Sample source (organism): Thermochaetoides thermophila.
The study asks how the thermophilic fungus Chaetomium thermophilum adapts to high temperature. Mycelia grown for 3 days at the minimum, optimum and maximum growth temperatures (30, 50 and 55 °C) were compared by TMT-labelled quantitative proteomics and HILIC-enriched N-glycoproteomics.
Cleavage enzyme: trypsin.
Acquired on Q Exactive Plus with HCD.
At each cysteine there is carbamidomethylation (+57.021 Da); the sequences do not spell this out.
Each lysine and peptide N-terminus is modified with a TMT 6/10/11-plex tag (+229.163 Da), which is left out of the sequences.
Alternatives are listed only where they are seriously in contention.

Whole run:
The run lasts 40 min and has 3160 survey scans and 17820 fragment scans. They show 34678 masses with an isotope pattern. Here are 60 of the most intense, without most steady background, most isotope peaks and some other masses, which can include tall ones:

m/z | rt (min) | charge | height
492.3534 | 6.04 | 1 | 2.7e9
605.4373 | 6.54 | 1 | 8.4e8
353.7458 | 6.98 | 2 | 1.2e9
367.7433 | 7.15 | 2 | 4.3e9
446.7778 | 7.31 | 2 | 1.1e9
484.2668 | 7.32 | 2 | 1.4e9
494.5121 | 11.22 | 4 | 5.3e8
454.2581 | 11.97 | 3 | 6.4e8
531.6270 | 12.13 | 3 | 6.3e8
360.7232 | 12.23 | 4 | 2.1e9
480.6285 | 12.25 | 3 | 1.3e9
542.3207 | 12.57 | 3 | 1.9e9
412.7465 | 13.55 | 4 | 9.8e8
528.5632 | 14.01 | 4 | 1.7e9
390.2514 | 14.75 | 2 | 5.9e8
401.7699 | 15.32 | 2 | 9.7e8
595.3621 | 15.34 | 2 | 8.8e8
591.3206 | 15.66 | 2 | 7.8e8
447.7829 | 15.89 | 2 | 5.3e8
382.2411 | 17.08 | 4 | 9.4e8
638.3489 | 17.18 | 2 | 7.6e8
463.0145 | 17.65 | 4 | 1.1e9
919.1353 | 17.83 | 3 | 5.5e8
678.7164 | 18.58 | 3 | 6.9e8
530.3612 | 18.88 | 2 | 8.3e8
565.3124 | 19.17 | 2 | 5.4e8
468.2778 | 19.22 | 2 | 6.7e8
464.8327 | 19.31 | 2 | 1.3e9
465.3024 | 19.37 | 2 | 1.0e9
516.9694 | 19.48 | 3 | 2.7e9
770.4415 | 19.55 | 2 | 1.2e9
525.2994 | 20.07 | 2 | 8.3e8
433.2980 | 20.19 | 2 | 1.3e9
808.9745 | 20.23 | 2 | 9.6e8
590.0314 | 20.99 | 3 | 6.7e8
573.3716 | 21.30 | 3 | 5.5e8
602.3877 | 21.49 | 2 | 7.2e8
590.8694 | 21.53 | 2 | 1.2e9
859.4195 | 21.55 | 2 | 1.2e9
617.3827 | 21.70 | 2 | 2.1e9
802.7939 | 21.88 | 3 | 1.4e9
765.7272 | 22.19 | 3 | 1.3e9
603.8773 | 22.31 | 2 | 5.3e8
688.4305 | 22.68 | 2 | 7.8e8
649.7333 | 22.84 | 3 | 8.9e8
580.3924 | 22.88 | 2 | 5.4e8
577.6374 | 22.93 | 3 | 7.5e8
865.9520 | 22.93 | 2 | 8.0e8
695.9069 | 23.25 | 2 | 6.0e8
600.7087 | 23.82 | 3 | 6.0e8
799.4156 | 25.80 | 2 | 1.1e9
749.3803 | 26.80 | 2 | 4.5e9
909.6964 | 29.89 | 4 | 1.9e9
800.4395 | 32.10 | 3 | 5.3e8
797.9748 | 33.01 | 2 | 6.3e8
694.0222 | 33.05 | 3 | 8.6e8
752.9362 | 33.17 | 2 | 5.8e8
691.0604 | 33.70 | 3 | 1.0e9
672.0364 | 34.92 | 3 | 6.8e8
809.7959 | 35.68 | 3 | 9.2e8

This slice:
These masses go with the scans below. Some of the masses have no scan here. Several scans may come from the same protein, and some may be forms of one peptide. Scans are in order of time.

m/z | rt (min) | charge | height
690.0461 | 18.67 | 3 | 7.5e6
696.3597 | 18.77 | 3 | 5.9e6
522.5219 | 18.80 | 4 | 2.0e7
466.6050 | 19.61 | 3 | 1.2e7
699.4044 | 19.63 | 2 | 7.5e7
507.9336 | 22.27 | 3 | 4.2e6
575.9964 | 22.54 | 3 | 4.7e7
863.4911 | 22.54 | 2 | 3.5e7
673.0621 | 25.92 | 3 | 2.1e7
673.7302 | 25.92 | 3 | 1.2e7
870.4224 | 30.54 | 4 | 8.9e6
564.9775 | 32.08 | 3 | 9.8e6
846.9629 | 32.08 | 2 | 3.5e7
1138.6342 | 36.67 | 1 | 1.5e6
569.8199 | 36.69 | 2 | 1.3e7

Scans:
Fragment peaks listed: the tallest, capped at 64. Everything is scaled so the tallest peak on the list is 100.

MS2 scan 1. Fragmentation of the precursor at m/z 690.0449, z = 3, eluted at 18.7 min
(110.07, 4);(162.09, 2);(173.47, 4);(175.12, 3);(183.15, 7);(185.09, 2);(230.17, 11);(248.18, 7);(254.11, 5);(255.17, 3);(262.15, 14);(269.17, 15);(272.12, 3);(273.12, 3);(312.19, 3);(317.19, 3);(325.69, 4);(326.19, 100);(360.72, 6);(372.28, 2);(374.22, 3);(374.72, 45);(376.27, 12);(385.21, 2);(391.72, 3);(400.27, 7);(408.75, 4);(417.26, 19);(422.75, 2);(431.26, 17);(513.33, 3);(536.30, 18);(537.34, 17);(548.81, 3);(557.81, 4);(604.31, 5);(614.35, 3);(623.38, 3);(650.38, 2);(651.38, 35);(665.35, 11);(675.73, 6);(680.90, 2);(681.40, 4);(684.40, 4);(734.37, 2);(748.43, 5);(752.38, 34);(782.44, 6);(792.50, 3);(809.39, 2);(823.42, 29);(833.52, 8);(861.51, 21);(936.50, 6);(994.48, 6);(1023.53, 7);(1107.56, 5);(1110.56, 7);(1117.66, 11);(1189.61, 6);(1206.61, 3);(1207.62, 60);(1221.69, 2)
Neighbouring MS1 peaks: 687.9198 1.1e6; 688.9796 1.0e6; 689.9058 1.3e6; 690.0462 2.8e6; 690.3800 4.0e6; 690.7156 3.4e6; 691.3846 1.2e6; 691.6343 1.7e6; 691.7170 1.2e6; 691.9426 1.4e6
Hits: {"GIHNPLPSSLASECK": "99%"}
Ion assignments: y1 376.27, y2 536.30, y3 665.35, y4 752.38, y5 823.42, y6 936.50, y7 1023.53, y8 1110.56, y9 1207.62, y9++ 604.31, b2 400.27, b3 537.34, b3++ 269.17, b4 651.38, b4++ 326.19, b5 748.43, b5++ 374.72, b6 861.51, b6++ 431.26, y4-H2O 734.37, y9-H2O 1189.61, b4-H2O++ 317.19, b6-NH3++ 422.75, b9-H2O++ 557.81, b10-H2O++ 614.35, a2 372.28, a4 623.38, a6 833.52, internal PS 185.09, internal PSS-H2O 254.11, internal PSS 272.12, internal LPSS 385.21, imm H 110.07, tag ion 230.17

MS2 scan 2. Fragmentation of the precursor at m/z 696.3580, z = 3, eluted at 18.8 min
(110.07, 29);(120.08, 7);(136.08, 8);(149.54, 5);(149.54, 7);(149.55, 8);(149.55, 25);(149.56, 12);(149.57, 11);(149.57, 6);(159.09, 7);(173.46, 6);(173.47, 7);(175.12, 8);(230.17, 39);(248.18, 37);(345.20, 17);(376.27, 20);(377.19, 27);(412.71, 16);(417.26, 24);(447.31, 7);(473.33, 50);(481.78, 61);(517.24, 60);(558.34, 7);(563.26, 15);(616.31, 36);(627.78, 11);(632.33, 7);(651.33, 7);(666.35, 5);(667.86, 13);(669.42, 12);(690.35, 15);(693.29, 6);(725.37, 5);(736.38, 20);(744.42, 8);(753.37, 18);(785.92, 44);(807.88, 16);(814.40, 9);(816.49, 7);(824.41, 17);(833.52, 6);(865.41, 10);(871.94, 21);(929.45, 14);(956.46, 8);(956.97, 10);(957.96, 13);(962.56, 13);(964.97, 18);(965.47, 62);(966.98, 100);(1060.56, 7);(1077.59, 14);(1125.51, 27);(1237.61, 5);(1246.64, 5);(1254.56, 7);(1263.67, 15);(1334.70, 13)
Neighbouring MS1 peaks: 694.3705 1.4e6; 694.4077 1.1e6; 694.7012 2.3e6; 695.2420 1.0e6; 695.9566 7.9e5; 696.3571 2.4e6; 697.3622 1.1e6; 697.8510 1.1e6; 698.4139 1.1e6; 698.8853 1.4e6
Hits: {"DGDVHAWDEFGRPK": "99%"}
Ion assignments: y1 376.27, y2 473.33, y5 833.52, y5++ 417.26, y6 962.56, y6++ 481.78, y7 1077.59, y8 1263.67, y8++ 632.33, y9 1334.70, y9++ 667.86, y10++ 736.38, y11++ 785.92, y13++ 871.94, b1 345.20, b3 517.24, b4 616.31, b5 753.37, b5++ 377.19, b6 824.41, b6++ 412.71, b8 1125.51, b8++ 563.26, b9 1254.56, b9++ 627.78, b12++ 807.88, y4-NH3 669.42, y5-NH3 816.49, y7-NH3 1060.56, y8-NH3 1246.64, a5 725.37, parent-H2O+++ 690.35, imm H 110.07, imm F 120.08, imm W 159.09, tag ion 230.17

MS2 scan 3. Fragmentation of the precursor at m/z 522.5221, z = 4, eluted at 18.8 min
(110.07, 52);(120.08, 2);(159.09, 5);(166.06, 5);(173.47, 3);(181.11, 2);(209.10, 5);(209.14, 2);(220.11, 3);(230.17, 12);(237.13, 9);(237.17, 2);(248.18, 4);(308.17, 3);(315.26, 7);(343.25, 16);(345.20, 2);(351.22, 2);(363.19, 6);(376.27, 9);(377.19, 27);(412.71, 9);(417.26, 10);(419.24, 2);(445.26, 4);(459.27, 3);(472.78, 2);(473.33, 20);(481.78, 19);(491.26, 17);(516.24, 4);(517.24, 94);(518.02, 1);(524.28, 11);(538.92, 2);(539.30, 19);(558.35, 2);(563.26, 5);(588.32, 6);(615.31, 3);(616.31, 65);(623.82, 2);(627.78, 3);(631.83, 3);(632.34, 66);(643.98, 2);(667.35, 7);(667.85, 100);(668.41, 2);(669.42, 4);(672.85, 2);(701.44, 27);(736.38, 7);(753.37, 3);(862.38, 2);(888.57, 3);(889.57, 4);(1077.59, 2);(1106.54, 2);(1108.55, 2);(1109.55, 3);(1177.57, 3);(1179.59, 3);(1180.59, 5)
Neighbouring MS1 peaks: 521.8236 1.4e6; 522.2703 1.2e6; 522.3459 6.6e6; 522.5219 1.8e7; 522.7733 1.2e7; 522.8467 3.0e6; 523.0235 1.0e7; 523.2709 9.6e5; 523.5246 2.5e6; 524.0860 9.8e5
The same neutral mass as scan 2, in a different charge state and at about the same time. The peaks in common include scan 2's y1, y2, y5++, y6++, y7, y8++, y9++ and y10++.
Hits: {"DGDVHAWDEFGRPK": "99%"}
Ion assignments: y1 376.27, y2 473.33, y2++ 237.17, y5++ 417.26, y6++ 481.78, y7 1077.59, y7++ 539.30, y8++ 632.34, y9++ 667.85, y10++ 736.38, y10+++ 491.26, y11+++ 524.28, b1 345.20, b3 517.24, b4 616.31, b5 753.37, b5++ 377.19, b6++ 412.71, b8++ 563.26, b9++ 627.78, b12+++ 538.92, y4-NH3 669.42, y6-H2O++ 472.78, y8-NH3++ 623.82, a4 588.32, parent-H2O++++ 518.02, internal HA-CO 181.11, internal HA 209.10, internal VH-CO 209.14, internal VH 237.13, internal VHA 308.17, imm H 110.07, imm F 120.08, imm W 159.09, tag ion 230.17

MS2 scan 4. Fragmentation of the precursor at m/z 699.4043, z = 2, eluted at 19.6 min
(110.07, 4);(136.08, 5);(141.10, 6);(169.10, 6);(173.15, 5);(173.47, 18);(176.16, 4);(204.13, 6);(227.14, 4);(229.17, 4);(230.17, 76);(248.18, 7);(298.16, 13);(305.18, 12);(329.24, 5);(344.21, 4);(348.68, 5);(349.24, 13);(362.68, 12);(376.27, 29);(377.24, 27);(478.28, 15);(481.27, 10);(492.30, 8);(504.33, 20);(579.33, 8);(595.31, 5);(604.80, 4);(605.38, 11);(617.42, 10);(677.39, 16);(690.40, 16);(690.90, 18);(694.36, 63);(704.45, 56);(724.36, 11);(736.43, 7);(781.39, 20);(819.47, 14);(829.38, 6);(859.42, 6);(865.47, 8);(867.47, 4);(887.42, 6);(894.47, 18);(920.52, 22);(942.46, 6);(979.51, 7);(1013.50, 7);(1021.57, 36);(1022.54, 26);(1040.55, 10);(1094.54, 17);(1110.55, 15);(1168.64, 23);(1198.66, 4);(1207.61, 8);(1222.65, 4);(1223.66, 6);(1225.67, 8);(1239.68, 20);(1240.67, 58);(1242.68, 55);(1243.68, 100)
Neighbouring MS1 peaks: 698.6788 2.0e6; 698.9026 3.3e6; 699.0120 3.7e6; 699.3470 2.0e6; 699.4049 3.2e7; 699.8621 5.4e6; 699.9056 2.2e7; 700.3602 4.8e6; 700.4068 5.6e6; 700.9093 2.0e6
Hits: {"FTTDSLQK": "99%"}
Ion assignments: y1 376.27, y2 504.33, y3 617.42, y4 704.45, y5 819.47, y6 920.52, y7 1021.57, b1 377.24, b2 478.28, b3 579.33, b4 694.36, b5 781.39, b6 894.47, b7 1022.54, y4-NH3++ 344.21, a1 349.24, parent-H2O++ 690.40, tag ion 230.17, parent-H2O++ iso1 690.90
Another precursor seems to contribute: NHNEYPPAISQEFYR, charge 3, m/z 698.68; its peaks: b2 481.27, b3 595.31, b4 724.36, y6 829.38, b5 887.42, y7 942.46, y8 1013.50, y9 1110.55, y10 1207.61

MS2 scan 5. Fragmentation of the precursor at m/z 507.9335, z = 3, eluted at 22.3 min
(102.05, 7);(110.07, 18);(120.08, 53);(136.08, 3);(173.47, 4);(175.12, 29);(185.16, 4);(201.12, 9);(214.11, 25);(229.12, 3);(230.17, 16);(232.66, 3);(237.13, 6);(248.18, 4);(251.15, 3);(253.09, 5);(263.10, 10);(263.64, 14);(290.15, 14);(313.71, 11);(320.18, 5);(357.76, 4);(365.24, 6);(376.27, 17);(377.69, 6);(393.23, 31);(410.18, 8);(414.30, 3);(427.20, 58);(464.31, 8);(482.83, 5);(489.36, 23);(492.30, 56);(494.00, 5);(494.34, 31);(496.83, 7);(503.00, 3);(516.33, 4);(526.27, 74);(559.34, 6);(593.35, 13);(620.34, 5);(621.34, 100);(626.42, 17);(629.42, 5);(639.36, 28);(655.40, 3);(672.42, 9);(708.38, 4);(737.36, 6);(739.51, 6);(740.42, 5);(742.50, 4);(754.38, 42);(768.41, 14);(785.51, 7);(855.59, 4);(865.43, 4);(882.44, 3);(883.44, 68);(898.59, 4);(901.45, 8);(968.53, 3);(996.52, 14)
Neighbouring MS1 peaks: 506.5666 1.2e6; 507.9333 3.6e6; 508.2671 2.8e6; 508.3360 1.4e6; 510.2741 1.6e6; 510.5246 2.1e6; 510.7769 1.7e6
Hits: {"YVEFN[Deamidated]LVHDR": "99%"}
Ion assignments: y1 175.12, y2 290.15, y3 427.20, y3++ 214.11, y4 526.27, y4++ 263.64, y5 639.36, y5++ 320.18, y6 754.38, y6++ 377.69, y7 901.45, b1 393.23, b2 492.30, b3 621.34, b4 768.41, b5 883.44, b6 996.52, y3-NH3 410.18, y6-NH3 737.36, b5-H2O 865.43, a1 365.24, a2 464.31, a3 593.35, a4 740.42, a6 968.53, internal VE-CO 201.12, internal VE 229.12, internal VH 237.13, internal HD 253.09, internal FN[Deamidated] 263.10, imm E 102.05, imm H 110.07, imm F 120.08, imm Y 136.08, tag ion 230.17

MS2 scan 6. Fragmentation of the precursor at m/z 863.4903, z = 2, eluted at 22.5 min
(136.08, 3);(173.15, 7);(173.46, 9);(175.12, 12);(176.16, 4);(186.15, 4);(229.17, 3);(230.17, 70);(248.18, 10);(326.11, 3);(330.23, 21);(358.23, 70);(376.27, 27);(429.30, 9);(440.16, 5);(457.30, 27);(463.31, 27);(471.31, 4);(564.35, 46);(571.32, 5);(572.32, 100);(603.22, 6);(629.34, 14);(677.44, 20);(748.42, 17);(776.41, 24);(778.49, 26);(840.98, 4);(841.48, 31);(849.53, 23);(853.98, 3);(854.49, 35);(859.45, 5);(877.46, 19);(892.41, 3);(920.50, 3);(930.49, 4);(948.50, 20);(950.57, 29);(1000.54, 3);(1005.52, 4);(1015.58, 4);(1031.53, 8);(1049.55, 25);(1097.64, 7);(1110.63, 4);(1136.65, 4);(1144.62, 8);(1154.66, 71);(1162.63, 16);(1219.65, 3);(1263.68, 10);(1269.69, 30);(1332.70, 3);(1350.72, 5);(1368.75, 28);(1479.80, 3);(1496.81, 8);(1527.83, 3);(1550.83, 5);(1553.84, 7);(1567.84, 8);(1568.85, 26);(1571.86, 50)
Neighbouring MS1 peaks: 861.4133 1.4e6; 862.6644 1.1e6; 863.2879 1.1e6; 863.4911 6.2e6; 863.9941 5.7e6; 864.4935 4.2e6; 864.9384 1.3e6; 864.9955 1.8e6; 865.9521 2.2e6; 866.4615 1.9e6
Hits: {"QVDGFTATITSK": "99%"}
Ion assignments: y1 376.27, y2 463.31, y3 564.35, y4 677.44, y5 778.49, y6 849.53, y7 950.57, y8 1097.64, y9 1154.66, y10 1269.69, y11 1368.75, b1 358.23, b2 457.30, b3 572.32, b4 629.34, b5 776.41, b6 877.46, b7 948.50, b8 1049.55, b9 1162.63, b10 1263.68, y9-H2O 1136.65, b6-H2O 859.45, b7-H2O 930.49, b8-H2O 1031.53, b9-H2O 1144.62, b11-H2O 1332.70, a1 330.23, a2 429.30, a5 748.42, a7 920.50, parent-H2O++ 854.49, tag ion 230.17

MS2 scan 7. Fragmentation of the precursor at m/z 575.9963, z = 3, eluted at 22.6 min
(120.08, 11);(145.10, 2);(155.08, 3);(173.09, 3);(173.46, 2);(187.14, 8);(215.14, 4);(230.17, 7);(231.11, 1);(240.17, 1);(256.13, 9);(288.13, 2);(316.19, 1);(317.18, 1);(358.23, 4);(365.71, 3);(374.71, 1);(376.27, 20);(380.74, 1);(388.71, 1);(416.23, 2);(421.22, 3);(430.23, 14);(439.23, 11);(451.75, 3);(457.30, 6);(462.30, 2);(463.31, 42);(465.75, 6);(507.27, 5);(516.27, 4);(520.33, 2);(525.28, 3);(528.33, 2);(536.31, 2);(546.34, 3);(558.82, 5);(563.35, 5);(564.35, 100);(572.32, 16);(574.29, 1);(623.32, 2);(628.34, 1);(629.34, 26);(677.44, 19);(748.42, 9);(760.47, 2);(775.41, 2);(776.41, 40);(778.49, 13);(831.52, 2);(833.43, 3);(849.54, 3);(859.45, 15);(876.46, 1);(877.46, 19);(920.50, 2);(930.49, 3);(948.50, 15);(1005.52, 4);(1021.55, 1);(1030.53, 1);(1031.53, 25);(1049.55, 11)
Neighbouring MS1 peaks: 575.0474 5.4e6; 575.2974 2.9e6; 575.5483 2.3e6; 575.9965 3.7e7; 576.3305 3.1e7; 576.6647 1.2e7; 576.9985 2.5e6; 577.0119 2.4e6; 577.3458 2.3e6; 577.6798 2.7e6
The same neutral mass as scan 6, in a different charge state and at about the same time. Recurring here: that scan's b6, b7, b8, y1, y2, y3, y4 and y5.
Hits: {"QVDGFTATITSK": "99%"}
Ion assignments: y1 376.27, y2 463.31, y3 564.35, y4 677.44, y5 778.49, b1 358.23, b2 457.30, b3 572.32, b4 629.34, b5 776.41, b6 877.46, b7 948.50, b8 1049.55, y3-H2O 546.34, y5-H2O 760.47, y5-H2O++ 380.74, y6-H2O 831.52, b6-H2O 859.45, b7-H2O 930.49, b8-H2O 1031.53, a5 748.42, a7 920.50, a8 1021.55, internal TA-CO 145.10, internal TA-H2O 155.08, internal TA 173.09, internal TI-CO 187.14, internal TI 215.14, internal TIT 316.19, imm F 120.08, tag ion 230.17

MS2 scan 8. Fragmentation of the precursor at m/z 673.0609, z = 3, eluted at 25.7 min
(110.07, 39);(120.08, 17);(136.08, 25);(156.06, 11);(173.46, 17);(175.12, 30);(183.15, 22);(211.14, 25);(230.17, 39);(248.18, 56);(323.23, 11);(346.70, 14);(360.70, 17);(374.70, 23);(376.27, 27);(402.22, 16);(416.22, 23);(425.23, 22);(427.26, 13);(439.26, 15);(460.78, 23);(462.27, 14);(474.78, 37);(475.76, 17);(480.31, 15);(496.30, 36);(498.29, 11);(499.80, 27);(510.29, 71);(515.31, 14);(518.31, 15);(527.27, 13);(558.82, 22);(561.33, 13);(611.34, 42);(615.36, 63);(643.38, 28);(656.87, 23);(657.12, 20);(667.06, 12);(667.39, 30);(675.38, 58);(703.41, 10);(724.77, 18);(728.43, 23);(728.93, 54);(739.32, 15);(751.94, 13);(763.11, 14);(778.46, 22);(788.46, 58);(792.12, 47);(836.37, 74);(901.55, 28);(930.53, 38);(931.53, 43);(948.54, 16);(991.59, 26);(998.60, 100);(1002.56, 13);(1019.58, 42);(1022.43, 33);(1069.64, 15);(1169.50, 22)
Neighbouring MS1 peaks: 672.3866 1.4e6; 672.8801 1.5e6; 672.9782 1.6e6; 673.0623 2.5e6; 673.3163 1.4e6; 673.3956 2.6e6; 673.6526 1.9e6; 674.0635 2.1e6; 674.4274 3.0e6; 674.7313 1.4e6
Hits: {"ERPPPAAAPLINVLSSR": "99%"}
Ion assignments: y1 175.12, y4 462.27, y5 561.33, y6 675.38, y7 788.46, y8 901.55, y9 998.60, y9++ 499.80, y10 1069.64, y14++ 703.41, y15++ 751.94, b2 515.31, b6++ 439.26, b7 948.54, b7++ 474.78, b8 1019.58, b8++ 510.29, b9++ 558.82, b10++ 615.36, b12++ 728.93, b13++ 778.46, b2-NH3 498.29, b4-NH3++ 346.70, b7-H2O 930.53, b8-NH3 1002.56, a8 991.59, parent-H2O+++ 667.06, parent-NH3+++ 667.39, internal PL-CO 183.15, internal PL 211.14, tag ion 230.17, b7-H2O iso1 931.53

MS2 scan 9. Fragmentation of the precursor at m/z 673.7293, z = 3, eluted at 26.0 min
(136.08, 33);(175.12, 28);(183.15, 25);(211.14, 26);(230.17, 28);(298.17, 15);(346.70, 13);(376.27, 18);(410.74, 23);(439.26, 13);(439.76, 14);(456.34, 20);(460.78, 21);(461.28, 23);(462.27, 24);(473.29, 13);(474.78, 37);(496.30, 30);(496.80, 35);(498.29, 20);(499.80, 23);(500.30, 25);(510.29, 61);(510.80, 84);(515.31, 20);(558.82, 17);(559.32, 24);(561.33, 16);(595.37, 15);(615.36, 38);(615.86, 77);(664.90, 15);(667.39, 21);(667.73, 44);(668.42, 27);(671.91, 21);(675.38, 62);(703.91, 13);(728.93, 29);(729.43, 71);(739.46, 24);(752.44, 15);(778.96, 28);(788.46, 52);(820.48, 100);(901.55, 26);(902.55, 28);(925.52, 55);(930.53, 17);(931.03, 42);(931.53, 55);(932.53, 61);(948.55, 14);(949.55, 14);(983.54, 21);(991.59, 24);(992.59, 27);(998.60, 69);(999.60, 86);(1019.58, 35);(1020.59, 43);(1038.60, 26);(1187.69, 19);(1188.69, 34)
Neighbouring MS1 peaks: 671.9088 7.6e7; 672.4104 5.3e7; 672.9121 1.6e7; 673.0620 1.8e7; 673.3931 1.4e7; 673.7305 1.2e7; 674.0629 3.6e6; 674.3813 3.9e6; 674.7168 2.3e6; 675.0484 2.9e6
Hits: {"ERPPPAAAPLINVLSSR selected as M+2": "99%"}
Ion assignments: y1 175.12, y4 462.27, y5 561.33, y6 675.38, y7 788.46, y8 901.55, y9 998.60, y9++ 499.80, b2 515.31, b6++ 439.26, b7 948.55, b7++ 474.78, b8 1019.58, b8++ 510.29, b9++ 558.82, b10++ 615.36, b11++ 671.91, b12++ 728.93, b2-NH3 498.29, b3-NH3++ 298.17, b4-NH3++ 346.70, b7-H2O 930.53, a8 991.59, tag ion 230.17, b6++ iso1 439.76, y9++ iso1 500.30, b8++ iso1 510.80, b9++ iso1 559.32, b10++ iso1 615.86, b12++ iso1 729.43, y8 iso1 902.55, b7-H2O iso1 931.53, b7-H2O iso2 932.53, b7 iso1 949.55, a8 iso1 992.59, y9 iso1 999.60, b8 iso1 1020.59

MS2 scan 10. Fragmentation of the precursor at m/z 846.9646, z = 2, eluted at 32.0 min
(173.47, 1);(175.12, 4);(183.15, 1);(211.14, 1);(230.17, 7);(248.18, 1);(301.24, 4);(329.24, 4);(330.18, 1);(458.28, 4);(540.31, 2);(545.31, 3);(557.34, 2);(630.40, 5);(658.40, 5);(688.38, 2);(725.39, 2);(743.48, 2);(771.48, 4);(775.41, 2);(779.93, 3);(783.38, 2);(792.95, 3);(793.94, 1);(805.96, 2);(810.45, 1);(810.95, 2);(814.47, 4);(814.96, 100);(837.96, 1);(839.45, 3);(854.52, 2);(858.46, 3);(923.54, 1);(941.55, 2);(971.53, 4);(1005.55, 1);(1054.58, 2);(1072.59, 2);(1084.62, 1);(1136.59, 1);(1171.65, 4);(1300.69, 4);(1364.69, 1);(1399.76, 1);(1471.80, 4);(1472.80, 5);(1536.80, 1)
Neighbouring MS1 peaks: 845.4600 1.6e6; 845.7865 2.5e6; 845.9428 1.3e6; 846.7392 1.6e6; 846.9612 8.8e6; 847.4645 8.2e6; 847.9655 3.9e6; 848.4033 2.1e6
Hits: {"VESILM[Oxidation]SMPLTAR": "99%"}
Ion assignments: y1 175.12, y5 557.34, y6 688.38, y7 775.41, y12 1364.69, b1 329.24, b2 458.28, b3 545.31, b4 658.40, b5 771.48, b7 1005.55, b8 1136.59, y3-NH3 330.18, y5-NH3 540.31, y9-CH4SO 971.53, y10-CH4SO 1084.62, y11-CH4SO 1171.65, y12-CH4SO 1300.69, b6-CH4SO 854.52, b7-CH4SO 941.55, b8-CH4SO 1072.59, a1 301.24, a4 630.40, a5 743.48, parent-CH4SO++ 814.96, parent-H2O++ 837.96, tag ion 230.17

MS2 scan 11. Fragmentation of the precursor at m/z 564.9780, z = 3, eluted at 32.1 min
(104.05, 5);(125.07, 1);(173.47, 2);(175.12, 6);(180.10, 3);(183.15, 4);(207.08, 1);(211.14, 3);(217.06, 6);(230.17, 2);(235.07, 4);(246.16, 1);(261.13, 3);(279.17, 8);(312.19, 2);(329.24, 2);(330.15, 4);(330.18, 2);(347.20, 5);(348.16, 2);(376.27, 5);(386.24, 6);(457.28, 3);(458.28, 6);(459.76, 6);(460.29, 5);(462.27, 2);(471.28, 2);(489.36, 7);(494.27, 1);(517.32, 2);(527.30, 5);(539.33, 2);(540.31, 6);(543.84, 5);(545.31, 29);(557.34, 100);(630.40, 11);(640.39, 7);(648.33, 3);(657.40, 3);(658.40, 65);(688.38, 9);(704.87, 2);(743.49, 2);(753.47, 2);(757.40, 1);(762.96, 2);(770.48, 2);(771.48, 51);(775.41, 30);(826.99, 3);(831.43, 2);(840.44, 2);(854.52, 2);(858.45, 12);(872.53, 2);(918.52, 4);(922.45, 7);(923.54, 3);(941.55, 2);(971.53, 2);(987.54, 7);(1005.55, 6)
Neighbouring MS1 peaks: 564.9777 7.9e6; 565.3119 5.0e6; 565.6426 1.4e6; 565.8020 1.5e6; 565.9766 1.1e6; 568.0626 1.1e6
The same neutral mass as scan 10, in a different charge state and at about the same time. The peaks in common include that scan's b3, b4, b5, b7, y1, y5, y6 and y7.
Hits: {"VESILM[Oxidation]SMPLTAR": "99%"}
Ion assignments: y1 175.12, y2 246.16, y3 347.20, y4 460.29, y5 557.34, y5++ 279.17, y6 688.38, y7 775.41, y8 922.45, b1 329.24, b2 458.28, b3 545.31, b4 658.40, b5 771.48, b6 918.52, b7 1005.55, y3-NH3 330.18, y5-H2O 539.33, y5-NH3 540.31, y7-H2O 757.40, y8-CH4SO 858.45, y9-CH4SO 971.53, b3-H2O 527.30, b4-H2O 640.39, b5-H2O 753.47, b6-CH4SO 854.52, b7-CH4SO 941.55, b7-H2O 987.54, a3 517.32, a4 630.40, a5 743.49, internal PL-CO 183.15, internal M[Oxidation]S-CO 207.08, internal PL 211.14, internal M[Oxidation]S-H2O 217.06, internal M[Oxidation]S 235.07, internal LM[Oxidation] 261.13, internal PLT 312.19, internal LM[Oxidation]S-H2O 330.15, internal LM[Oxidation]S 348.16, imm M 104.05, tag ion 230.17

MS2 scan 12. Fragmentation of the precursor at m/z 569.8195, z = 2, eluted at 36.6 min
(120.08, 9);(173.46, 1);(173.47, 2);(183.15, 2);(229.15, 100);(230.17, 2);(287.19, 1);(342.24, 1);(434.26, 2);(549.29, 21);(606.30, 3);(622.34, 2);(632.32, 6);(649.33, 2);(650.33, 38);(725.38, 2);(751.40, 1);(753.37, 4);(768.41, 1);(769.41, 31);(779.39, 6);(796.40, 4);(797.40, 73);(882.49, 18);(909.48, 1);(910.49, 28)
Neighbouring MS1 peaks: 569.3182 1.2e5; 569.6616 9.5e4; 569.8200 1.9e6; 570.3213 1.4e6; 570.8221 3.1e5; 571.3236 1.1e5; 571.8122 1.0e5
Hits: {"GFDTFLPL": "99%"}
Ion assignments: y2 229.15, y3 342.24, b1 287.19, b2 434.26, b3 549.29, b4 650.33, b5 797.40, b6 910.49, b4-H2O 632.32, b5-H2O 779.39, a4 622.34, a5 769.41, a6 882.49, imm F 120.08, tag ion 230.17

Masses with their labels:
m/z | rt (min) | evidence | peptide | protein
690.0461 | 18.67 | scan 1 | GIHNPLPSSLASECK | Putative LAS seventeen-binding protein (G0S914)
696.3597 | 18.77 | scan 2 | DGDVHAWDEFGRPK | Putative LAS seventeen-binding protein (G0S914)
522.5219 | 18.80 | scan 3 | DGDVHAWDEFGRPK | Putative LAS seventeen-binding protein (G0S914)
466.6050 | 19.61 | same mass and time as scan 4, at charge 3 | FTTDSLQK | Eukaryotic translation initiation factor 3 subunit H (G0S4M8)
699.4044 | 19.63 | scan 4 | FTTDSLQK | Eukaryotic translation initiation factor 3 subunit H (G0S4M8)
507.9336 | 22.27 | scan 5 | YVEFN[Deamidated]LVHDR | coproporphyrinogen oxidase (G0RY10)
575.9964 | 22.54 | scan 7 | QVDGFTATITSK | Eukaryotic translation initiation factor 3 subunit H (G0S4M8)
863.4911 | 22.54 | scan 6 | QVDGFTATITSK | Eukaryotic translation initiation factor 3 subunit H (G0S4M8)
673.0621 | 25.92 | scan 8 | ERPPPAAAPLINVLSSR | Putative LAS seventeen-binding protein (G0S914)
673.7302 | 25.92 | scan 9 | ERPPPAAAPLINVLSSR selected as M+2 | Putative LAS seventeen-binding protein (G0S914)
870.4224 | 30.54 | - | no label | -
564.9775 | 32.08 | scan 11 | VESILM[Oxidation]SMPLTAR | coproporphyrinogen oxidase (G0RY10)
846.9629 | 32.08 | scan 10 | VESILM[Oxidation]SMPLTAR | coproporphyrinogen oxidase (G0RY10)
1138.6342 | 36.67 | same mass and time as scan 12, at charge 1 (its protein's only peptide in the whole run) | GFDTFLPL | Fumarylacetoacetase-like C-terminal domain-containing protein (G0SCC0) (rests on one peptide)
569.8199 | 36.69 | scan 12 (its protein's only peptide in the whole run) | GFDTFLPL | Fumarylacetoacetase-like C-terminal domain-containing protein (G0SCC0) (rests on one peptide)

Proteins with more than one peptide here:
- Scans 1, 2, 3, 8 and 9: 3 peptides of Putative LAS seventeen-binding protein (CTHT_0044180, G0S914, Chaetomium thermophilum). These scans cover residues 2-16, 198-214 and 266-279 of its 410 residues.
- Scans 4, 6 and 7: 2 peptides of Eukaryotic translation initiation factor 3 subunit H (CTHT_0031570, G0S4M8, Chaetomium thermophilum). These scans cover residues 371-378 and 539-550 of its 561 residues.
- Scans 5, 10 and 11: 2 peptides of coproporphyrinogen oxidase (CTHT_0005000, G0RY10, Chaetomium thermophilum). These scans cover residues 276-285 and 298-310 of its 337 residues.